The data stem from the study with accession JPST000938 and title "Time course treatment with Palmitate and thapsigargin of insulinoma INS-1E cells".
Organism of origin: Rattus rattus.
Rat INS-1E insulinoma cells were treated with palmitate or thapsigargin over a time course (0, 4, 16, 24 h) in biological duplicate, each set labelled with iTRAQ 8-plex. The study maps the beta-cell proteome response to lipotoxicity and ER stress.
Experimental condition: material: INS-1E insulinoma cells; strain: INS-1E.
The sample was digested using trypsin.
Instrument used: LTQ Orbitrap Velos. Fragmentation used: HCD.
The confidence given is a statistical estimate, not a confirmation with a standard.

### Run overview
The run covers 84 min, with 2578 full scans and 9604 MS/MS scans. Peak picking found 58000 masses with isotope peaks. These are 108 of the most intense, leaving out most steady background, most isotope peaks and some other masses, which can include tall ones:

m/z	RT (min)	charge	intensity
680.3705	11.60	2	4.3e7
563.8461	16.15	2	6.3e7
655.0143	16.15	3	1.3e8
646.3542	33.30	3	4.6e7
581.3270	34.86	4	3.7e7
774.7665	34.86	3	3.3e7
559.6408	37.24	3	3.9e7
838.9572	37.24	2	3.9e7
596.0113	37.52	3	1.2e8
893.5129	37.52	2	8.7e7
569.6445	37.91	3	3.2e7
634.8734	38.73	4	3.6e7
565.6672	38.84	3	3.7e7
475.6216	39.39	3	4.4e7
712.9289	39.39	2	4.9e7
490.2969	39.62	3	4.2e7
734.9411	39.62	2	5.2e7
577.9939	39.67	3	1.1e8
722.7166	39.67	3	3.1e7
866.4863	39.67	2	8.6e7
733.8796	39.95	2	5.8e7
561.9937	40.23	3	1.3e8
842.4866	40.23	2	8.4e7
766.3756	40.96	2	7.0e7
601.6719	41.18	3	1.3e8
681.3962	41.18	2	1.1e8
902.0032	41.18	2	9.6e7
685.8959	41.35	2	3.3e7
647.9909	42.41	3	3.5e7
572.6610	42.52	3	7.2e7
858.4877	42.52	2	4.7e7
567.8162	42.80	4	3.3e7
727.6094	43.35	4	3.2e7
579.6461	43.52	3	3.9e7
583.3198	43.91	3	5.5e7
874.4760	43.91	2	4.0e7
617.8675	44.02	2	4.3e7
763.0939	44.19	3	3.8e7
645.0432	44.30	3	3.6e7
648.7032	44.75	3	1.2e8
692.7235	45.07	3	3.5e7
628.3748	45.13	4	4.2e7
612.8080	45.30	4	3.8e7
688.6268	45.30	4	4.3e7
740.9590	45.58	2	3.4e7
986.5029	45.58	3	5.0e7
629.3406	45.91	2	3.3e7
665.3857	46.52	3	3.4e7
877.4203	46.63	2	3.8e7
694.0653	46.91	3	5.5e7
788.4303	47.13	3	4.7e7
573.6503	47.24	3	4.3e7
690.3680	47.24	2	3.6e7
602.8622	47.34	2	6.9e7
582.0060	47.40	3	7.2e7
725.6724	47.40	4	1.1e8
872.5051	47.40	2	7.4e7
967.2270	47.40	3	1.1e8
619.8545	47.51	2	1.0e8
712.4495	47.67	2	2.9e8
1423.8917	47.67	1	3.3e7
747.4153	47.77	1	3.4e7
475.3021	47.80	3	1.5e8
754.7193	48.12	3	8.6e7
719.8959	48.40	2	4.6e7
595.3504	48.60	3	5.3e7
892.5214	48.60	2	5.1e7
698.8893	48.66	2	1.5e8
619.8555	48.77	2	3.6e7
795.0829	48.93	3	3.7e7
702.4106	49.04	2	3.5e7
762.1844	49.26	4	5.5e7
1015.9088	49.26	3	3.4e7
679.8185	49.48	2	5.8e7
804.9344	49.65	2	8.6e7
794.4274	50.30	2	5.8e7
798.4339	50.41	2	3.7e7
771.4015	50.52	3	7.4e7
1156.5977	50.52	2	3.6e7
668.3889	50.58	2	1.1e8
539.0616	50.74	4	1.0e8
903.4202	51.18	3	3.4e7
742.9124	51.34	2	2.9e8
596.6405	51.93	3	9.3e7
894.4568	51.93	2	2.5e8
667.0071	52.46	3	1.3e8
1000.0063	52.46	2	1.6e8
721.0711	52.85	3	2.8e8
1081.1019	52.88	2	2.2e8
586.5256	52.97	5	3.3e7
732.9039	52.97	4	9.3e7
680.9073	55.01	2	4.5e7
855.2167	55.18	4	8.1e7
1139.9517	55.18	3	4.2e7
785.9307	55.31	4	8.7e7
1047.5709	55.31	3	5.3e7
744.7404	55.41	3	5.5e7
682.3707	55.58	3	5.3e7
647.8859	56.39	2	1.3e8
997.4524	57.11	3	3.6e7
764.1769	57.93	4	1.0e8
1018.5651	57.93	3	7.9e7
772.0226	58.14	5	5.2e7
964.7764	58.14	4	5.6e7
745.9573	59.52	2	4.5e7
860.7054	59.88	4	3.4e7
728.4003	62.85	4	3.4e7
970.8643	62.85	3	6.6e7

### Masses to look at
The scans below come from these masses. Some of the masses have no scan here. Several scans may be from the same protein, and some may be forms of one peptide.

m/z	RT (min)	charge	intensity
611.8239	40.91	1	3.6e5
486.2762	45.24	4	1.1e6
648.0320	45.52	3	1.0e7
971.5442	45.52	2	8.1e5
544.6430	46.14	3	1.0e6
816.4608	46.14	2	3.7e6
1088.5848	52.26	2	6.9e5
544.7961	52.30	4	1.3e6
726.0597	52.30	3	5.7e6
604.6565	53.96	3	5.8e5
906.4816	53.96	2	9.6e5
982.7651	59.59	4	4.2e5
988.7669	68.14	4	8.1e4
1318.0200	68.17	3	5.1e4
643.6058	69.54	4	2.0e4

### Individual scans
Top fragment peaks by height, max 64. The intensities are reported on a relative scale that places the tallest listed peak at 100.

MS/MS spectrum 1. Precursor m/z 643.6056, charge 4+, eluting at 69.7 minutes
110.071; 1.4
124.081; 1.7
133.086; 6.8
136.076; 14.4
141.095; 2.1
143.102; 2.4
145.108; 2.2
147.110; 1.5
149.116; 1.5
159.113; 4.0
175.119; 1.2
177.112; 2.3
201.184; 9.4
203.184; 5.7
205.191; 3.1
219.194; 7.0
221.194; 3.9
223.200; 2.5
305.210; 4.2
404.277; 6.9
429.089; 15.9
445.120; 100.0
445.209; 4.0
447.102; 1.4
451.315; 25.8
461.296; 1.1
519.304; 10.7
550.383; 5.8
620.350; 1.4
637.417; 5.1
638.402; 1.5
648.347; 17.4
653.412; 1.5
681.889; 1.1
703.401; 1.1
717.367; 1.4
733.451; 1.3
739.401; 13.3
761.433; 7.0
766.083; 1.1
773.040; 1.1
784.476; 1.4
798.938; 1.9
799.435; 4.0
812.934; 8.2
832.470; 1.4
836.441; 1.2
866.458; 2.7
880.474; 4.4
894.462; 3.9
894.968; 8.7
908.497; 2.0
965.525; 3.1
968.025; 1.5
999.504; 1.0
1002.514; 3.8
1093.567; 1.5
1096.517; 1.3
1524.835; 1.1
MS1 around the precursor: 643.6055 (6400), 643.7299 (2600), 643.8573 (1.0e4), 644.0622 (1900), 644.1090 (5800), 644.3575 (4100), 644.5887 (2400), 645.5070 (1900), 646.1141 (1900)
Peak labels:
451.315,y1 +K[iTRAQ8plex]
550.383,y2 +V
637.417,y3 +S
784.476,y4 +F
832.470,y11^2+
404.277,b1 +[iTRAQ8plex]-V
519.304,b2 +D
648.347,b3 +E
761.433,b4 +I
908.497,b5 +F
965.525,b6 +G
1093.567,b7 +Q
681.889,b9^2+ +LR
739.401,b10^2+ +D
812.934,b11^2+ +F
894.462,b12^2+ +Y
1002.514,b14-18^2+
620.350,a3
136.076,Imm-Y
305.210,cleaved tag
Peptide: [iTRAQ8plex]-VDEIFGQLRDFYFSVK[iTRAQ8plex], 99%
Protein: H/ACA ribonucleoprotein complex subunit 1 (Gar1, Q6AYA1, Rattus norvegicus)

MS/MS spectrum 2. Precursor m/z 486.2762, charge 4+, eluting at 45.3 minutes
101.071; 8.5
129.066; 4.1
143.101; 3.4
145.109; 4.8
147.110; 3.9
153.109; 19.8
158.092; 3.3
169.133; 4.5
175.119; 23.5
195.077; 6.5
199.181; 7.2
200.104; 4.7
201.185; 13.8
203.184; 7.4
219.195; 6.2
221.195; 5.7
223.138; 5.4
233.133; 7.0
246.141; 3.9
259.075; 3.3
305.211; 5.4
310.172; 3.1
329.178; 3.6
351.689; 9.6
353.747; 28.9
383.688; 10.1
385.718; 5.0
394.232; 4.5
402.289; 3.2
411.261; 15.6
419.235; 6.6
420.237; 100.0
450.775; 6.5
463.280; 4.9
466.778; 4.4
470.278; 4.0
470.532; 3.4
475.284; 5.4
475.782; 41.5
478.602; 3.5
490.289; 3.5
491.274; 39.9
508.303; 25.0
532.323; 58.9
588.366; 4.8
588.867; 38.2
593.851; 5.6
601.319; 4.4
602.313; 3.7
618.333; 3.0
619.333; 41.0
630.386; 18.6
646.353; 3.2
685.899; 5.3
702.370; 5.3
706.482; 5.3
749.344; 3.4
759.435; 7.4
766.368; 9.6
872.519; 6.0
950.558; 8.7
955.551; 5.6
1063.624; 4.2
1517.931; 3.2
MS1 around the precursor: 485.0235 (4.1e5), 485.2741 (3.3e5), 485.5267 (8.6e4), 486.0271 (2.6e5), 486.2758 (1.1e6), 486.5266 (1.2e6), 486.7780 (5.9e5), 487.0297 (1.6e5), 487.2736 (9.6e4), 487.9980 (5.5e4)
Peak labels:
175.119,y1 +R
706.482,y3 +VK[iTRAQ8plex]
353.747,y3^2+
411.261,y4^2+ +D
950.558,y5 +E
475.782,y5^2+
1063.624,y6 +I
532.323,y6^2+
588.867,y7^2+ +L
420.237,b1 +[iTRAQ8plex]-D
491.274,b2 +A
619.333,b3 +Q
766.368,b4 +M[Oxidation]
158.092,y1-17
466.778,y5-18^2+
601.319,b3-18
602.313,b3-17
702.370,b4-64
749.344,b4-17
463.280,a2
470.278,prec-64^4+
200.104,internal-AQ
101.071,Imm-Q
305.211,cleaved tag
470.532,prec-64^4+ isotope
Peptide: [iTRAQ8plex]-DAQM[Oxidation]LIEDVK[iTRAQ8plex]R, 99%
Protein: SPT6 homolog, histone chaperone and transcription elongation factor (Supt6h, F1LR36, Rattus norvegicus)

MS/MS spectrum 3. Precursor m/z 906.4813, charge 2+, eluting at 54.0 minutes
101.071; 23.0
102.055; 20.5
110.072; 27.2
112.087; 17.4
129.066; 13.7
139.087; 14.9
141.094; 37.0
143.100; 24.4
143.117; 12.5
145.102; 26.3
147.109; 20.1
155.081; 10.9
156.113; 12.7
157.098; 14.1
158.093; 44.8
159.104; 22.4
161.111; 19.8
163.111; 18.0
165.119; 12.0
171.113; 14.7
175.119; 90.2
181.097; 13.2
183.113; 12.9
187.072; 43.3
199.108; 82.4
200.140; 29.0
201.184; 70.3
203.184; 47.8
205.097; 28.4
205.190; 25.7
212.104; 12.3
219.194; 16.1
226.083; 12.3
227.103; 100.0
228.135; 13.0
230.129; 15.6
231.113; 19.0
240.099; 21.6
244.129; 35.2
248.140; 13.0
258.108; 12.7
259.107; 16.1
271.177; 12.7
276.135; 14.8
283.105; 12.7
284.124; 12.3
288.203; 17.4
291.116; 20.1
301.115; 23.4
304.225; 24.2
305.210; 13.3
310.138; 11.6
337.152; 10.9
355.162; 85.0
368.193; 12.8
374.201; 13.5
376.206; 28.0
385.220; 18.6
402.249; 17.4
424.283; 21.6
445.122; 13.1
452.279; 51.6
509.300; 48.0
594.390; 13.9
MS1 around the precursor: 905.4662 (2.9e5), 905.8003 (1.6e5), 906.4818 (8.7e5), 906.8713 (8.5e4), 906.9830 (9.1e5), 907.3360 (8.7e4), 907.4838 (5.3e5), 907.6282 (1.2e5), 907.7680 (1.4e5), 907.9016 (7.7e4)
Peak labels:
175.119,y1 +R
288.203,y2 +L
402.249,y3 +N
368.193,y6^2+ +FGE
452.279,b1 +[iTRAQ8plex]-F
509.300,b2 +G
158.093,y1-17
271.177,y2-17
385.220,y3-17
424.283,a1
594.390,a3
283.105,internal-GEN-18
301.115,internal-GEN
337.152,internal-PEQ-18
355.162,internal-PEQ
101.071,Imm-Q
102.055,Imm-E
112.087,Imm-R-17
305.210,cleaved tag
Peptide: [iTRAQ8plex]-FGLTPEQFGENLR, 99%
Protein: SPT6 homolog, histone chaperone and transcription elongation factor (Supt6h, F1LR36, Rattus norvegicus)

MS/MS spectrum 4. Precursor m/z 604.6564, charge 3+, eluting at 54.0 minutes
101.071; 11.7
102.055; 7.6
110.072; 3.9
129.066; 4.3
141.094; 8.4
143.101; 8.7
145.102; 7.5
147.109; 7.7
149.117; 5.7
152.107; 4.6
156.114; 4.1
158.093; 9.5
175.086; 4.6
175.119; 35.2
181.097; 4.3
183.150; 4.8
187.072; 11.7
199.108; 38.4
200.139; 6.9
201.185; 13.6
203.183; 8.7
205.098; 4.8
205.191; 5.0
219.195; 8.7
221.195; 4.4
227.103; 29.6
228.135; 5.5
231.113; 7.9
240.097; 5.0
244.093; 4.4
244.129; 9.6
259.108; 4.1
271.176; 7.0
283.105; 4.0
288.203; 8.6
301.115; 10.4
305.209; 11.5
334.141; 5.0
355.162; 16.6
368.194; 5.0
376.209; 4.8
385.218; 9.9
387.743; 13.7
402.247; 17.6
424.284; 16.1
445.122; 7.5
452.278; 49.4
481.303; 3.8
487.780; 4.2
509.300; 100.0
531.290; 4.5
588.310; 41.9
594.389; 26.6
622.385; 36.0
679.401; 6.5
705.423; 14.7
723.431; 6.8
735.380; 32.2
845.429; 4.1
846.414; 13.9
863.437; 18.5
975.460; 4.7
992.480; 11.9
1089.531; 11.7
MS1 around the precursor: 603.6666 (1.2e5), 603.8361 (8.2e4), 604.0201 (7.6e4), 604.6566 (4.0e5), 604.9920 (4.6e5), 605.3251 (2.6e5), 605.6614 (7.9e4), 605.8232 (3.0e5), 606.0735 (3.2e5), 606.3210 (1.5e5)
The same neutral mass as scan 3, at another charge and at about the same time. Recurring here: that scan's b1, b2, y1, y2, y3 and y6^2+.
Peak labels:
175.119,y1 +R
288.203,y2 +L
402.247,y3 +N
531.290,y4 +E
588.310,y5 +G
735.380,y6 +F
368.194,y6^2+
863.437,y7 +Q
992.480,y8 +E
1089.531,y9 +P
452.278,b1 +[iTRAQ8plex]-F
509.300,b2 +G
622.385,b3 +L
723.431,b4 +T
158.093,y1-17
271.176,y2-17
385.218,y3-17
845.429,y7-18
846.414,y7-17
975.460,y8-17
705.423,b4-18
424.284,a1
481.303,a2
594.389,a3
181.097,internal-TP-18
187.072,internal-GE
199.108,internal-TP
200.139,internal-NL-28
205.098,internal-FG
227.103,internal-PE
228.135,internal-NL
244.093,internal-EN
283.105,internal-GEN-18
301.115,internal-GEN
334.141,internal-FGE
355.162,internal-PEQ
101.071,Imm-Q
102.055,Imm-E
305.209,cleaved tag
Peptide: [iTRAQ8plex]-FGLTPEQFGENLR, 99%
Protein: SPT6 homolog, histone chaperone and transcription elongation factor (Supt6h, F1LR36, Rattus norvegicus)

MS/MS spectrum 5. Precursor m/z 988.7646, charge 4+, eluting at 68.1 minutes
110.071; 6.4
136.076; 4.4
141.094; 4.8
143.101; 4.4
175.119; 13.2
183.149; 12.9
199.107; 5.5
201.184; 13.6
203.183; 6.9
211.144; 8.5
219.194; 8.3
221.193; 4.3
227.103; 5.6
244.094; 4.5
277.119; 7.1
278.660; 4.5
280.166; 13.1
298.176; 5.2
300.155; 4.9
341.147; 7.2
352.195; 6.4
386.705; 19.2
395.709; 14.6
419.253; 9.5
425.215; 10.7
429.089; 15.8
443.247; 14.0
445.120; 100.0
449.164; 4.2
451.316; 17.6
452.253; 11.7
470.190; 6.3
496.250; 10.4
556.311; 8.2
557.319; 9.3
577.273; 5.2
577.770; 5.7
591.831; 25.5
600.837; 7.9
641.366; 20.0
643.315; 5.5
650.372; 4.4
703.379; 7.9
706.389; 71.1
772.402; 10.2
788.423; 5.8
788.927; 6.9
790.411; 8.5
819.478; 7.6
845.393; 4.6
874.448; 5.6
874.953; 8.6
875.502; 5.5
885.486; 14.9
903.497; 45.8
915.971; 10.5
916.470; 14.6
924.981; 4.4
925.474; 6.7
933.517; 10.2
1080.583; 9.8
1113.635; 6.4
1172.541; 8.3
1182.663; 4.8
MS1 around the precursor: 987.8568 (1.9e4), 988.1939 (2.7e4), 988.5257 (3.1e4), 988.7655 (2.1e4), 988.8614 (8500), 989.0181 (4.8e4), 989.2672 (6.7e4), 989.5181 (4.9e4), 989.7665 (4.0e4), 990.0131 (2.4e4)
Peak labels:
175.119,y1 +R
425.215,y3 +SY
496.250,y4 +A
706.389,y6 +PL
819.478,y7 +I
933.517,y8 +N
1080.583,y9 +F
419.253,b1 +[iTRAQ8plex]-N
556.311,b2 +H
278.660,b2^2+
703.379,b3 +F
352.195,b3^2+
790.411,b4 +S
395.709,b4^2+
903.497,b5 +I
452.253,b5^2+
1113.635,b7 +PI
557.319,b7^2+
600.837,b8^2+ +S
650.372,b9^2+ +V
788.423,b11^2+ +FE
874.448,b13^2+ +GD
924.981,b14^2+ +T
772.402,b4-18
386.705,b4-18^2+
885.486,b5-18
443.247,b5-18^2+
1182.663,b8-18
591.831,b8-18^2+
641.366,b9-18^2+
915.971,b14-18^2+
875.502,a5
183.149,internal-IP-28
199.107,internal-PE-28
211.144,internal-IP
227.103,internal-PE
244.094,internal-EN
277.119,internal-FE
280.166,internal-SIP-18
298.176,internal-SIP
341.147,internal-PEN
449.164,internal-FEGD
470.190,internal-PENE
110.071,Imm-H
136.076,Imm-Y
788.927,b11^2+ isotope
874.953,b13^2+ isotope
916.470,b14-18^2+ isotope
925.474,b14^2+ isotope
Peptide: [iTRAQ8plex]-NHFSIPISVFEGDTLLGIASPENEFNIPLASYR, 99%
Protein: Vacuolar protein sorting 13 homolog A (Vps13a, A0A8I5ZVN0, Rattus norvegicus)

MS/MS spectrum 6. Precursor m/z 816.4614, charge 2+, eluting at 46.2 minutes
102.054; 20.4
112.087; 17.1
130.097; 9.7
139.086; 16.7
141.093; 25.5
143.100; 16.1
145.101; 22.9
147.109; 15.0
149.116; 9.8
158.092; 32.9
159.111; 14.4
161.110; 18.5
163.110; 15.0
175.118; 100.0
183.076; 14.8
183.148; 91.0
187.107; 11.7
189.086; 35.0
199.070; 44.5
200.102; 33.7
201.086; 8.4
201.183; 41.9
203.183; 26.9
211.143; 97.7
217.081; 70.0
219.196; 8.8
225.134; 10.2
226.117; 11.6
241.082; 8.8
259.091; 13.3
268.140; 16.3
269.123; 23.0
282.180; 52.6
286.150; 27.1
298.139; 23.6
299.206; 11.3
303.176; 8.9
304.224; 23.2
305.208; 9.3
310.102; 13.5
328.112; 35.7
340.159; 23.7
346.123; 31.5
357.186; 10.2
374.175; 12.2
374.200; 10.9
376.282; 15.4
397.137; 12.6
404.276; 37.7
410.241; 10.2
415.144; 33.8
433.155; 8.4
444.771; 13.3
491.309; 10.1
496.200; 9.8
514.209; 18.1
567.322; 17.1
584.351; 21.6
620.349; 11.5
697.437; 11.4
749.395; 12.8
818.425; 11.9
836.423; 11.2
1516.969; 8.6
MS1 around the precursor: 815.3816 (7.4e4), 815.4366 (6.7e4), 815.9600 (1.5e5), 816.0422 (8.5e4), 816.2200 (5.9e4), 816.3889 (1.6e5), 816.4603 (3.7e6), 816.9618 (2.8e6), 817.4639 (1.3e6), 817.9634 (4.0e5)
Peak labels:
175.118,y1 +R
303.176,y2 +Q
584.351,y5 +PLA
697.437,y6 +L
404.276,b1 +[iTRAQ8plex]-V
491.309,b2 +S
620.349,b3 +E
749.395,b4 +E
836.423,b5 +S
158.092,y1-17
286.150,y2-17
357.186,y3-17
567.322,y5-17
818.425,b5-18
376.282,a1
282.180,internal-PLA
328.112,internal-SEE-18
346.123,internal-SEE
410.241,internal-PLAQ
433.155,internal-SEES
102.054,Imm-E
112.087,Imm-R-17
305.208,cleaved tag
Peptide: [iTRAQ8plex]-VSEESVLPLAQR, 99%
Protein: Apoptotic chromatin condensation inducer in the nucleus (Acin1, E9PST5, Rattus norvegicus)

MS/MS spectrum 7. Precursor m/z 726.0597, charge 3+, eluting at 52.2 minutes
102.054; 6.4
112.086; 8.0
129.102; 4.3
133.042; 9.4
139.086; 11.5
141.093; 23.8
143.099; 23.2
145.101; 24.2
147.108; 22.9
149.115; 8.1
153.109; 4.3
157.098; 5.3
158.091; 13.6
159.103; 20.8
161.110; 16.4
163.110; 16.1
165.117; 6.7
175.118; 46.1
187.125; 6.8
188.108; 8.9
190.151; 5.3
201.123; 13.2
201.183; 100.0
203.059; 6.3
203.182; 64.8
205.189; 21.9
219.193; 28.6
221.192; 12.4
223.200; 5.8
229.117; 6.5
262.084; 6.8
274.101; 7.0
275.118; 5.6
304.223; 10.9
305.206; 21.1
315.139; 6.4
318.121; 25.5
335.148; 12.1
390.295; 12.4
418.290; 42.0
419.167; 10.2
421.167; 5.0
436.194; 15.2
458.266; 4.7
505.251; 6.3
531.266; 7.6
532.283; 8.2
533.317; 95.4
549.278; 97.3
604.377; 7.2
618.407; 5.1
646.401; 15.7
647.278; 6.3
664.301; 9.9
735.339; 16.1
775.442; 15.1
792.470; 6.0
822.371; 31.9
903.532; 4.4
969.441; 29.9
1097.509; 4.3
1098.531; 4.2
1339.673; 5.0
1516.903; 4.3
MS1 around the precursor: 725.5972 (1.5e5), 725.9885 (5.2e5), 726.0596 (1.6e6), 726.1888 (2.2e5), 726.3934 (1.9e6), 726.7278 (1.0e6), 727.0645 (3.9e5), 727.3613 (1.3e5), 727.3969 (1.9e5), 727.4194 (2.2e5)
Peak labels:
175.118,y1 +R
335.148,y2 +C[Carbamidomethyl]
436.194,y3 +T
549.278,y4 +L
664.301,y5 +D
735.339,y6 +A
822.371,y7 +S
969.441,y8 +F
418.290,b1 +[iTRAQ8plex]-I
533.317,b2 +D
646.401,b3 +I
775.442,b4 +E
604.377,b5^2+ +K[iTRAQ8plex]
158.091,y1-17
318.121,y2-17
419.167,y3-17
531.266,y4-18
647.278,y5-17
390.295,a1
618.407,a3
201.123,internal-DI-28
229.117,internal-DI
262.084,internal-TC[Carbamidomethyl]
274.101,internal-SAD
421.167,internal-FSAD
102.054,Imm-E
112.086,Imm-R-17
133.042,Imm-C(cam)
305.206,cleaved tag
Peptide: [iTRAQ8plex]-IDIEK[iTRAQ8plex]FSADLTC[Carbamidomethyl]R, 90%
Protein: SPT6 homolog, histone chaperone and transcription elongation factor (Supt6h, F1LR36, Rattus norvegicus)

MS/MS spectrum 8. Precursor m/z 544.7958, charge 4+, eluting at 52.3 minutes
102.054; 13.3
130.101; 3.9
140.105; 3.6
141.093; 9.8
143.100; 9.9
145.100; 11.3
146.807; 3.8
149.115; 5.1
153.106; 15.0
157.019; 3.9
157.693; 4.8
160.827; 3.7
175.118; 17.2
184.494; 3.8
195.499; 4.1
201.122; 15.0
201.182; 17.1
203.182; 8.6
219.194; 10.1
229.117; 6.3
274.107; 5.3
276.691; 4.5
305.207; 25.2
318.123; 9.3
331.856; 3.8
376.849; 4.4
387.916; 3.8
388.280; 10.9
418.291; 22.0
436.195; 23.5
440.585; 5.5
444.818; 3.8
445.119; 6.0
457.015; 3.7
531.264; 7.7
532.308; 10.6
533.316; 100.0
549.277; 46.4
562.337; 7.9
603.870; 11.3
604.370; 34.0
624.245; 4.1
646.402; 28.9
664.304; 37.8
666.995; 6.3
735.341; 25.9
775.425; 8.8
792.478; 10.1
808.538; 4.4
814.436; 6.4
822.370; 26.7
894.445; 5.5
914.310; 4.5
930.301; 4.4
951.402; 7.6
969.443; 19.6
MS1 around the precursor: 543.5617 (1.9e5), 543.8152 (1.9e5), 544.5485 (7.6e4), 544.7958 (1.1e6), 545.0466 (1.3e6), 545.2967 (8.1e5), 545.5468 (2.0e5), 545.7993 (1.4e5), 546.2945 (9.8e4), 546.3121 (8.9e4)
Same neutral mass as scan 7, at another charge and at about the same time. Shared peaks include that scan's b5^2+, y1, y3, y4, y5, y6, y7 and y8.
Peak labels:
175.118,y1 +R
436.195,y3 +TC[Carbamidomethyl]
549.277,y4 +L
664.304,y5 +D
735.341,y6 +A
822.370,y7 +S
969.443,y8 +F
418.291,b1 +[iTRAQ8plex]-I
533.316,b2 +D
646.402,b3 +I
604.370,b5^2+ +EK[iTRAQ8plex]
318.123,y2-17
531.264,y4-18
201.122,internal-DI-28
229.117,internal-DI
562.337,internal-EK[iTRAQ8plex]
102.054,Imm-E
305.207,cleaved tag
Peptide: [iTRAQ8plex]-IDIEK[iTRAQ8plex]FSADLTC[Carbamidomethyl]R, 90%
Protein: SPT6 homolog, histone chaperone and transcription elongation factor (Supt6h, F1LR36, Rattus norvegicus)

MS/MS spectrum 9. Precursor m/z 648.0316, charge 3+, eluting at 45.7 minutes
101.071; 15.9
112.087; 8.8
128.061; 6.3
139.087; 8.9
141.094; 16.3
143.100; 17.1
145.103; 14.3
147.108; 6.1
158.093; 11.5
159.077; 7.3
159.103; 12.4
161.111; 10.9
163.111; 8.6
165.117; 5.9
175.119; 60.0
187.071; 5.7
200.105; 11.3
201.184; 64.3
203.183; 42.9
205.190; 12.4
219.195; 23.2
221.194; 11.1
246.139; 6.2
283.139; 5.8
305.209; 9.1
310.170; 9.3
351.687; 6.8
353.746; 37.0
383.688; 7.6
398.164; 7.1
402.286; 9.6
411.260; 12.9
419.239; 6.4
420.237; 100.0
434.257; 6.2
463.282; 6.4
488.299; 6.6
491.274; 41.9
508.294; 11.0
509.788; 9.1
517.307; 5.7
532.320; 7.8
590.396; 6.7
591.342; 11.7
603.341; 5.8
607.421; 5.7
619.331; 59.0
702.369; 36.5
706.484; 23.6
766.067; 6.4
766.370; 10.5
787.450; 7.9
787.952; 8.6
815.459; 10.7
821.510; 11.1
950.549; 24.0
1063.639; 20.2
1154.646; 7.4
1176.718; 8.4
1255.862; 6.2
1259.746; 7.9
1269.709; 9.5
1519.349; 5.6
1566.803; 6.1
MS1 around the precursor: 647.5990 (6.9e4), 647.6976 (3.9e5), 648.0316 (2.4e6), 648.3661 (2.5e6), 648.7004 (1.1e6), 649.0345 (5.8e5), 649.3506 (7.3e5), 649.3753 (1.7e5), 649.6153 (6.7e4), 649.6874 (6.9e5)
The same neutral mass as scan 2, at another charge and at about the same time. Recurring here: scan 2's b4, y1, y3, y3^2+, y4^2+, y5, y6 and y6^2+.
Peak labels:
175.119,y1 +R
607.421,y2 +K[iTRAQ8plex]
706.484,y3 +V
353.746,y3^2+
821.510,y4 +D
411.260,y4^2+
950.549,y5 +E
1063.639,y6 +I
532.320,y6^2+
1176.718,y7 +L
508.294,y10^3+ +AQM[Oxidation]
420.237,b1 +[iTRAQ8plex]-D
491.274,b2 +A
619.331,b3 +Q
766.370,b4 +M[Oxidation]
158.093,y1-17
590.396,y2-17
1259.746,y8-64
702.369,b4-64
815.459,b5-64
463.282,a2
591.342,a3
200.105,internal-AQ
101.071,Imm-Q
112.087,Imm-R-17
305.209,cleaved tag
Peptide: [iTRAQ8plex]-DAQM[Oxidation]LIEDVK[iTRAQ8plex]R, 99%
Protein: SPT6 homolog, histone chaperone and transcription elongation factor (Supt6h, F1LR36, Rattus norvegicus)

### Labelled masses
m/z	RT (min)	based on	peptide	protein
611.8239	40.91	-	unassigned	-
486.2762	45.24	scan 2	[iTRAQ8plex]-DAQM[Oxidation]LIEDVK[iTRAQ8plex]R	Supt6h
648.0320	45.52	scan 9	[iTRAQ8plex]-DAQM[Oxidation]LIEDVK[iTRAQ8plex]R	Supt6h
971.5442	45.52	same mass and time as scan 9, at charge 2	[iTRAQ8plex]-DAQM[Oxidation]LIEDVK[iTRAQ8plex]R	Supt6h
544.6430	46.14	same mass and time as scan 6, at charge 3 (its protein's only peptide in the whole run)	[iTRAQ8plex]-VSEESVLPLAQR	Acin1 (rests on one peptide)
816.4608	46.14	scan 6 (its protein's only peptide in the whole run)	[iTRAQ8plex]-VSEESVLPLAQR	Acin1 (rests on one peptide)
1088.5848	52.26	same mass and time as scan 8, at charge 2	[iTRAQ8plex]-IDIEK[iTRAQ8plex]FSADLTC[Carbamidomethyl]R	Supt6h
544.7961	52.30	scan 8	[iTRAQ8plex]-IDIEK[iTRAQ8plex]FSADLTC[Carbamidomethyl]R	Supt6h
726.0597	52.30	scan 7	[iTRAQ8plex]-IDIEK[iTRAQ8plex]FSADLTC[Carbamidomethyl]R	Supt6h
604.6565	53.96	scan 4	[iTRAQ8plex]-FGLTPEQFGENLR	Supt6h
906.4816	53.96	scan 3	[iTRAQ8plex]-FGLTPEQFGENLR	Supt6h
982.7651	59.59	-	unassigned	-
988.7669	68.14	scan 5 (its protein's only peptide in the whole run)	[iTRAQ8plex]-NHFSIPISVFEGDTLLGIASPENEFNIPLASYR	Vps13a (rests on one peptide)
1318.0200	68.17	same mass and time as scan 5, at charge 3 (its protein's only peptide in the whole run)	[iTRAQ8plex]-NHFSIPISVFEGDTLLGIASPENEFNIPLASYR	Vps13a (rests on one peptide)
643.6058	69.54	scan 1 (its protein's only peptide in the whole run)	[iTRAQ8plex]-VDEIFGQLRDFYFSVK[iTRAQ8plex]	Gar1 (rests on one peptide)

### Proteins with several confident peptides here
- Scans 2, 3, 4, 7, 8 and 9: 3 peptides of SPT6 homolog, histone chaperone and transcription elongation factor (Supt6h, F1LR36, Rattus norvegicus). These scans cover residues 539-551, 856-866 and 1270-1282 of its 1726 residues.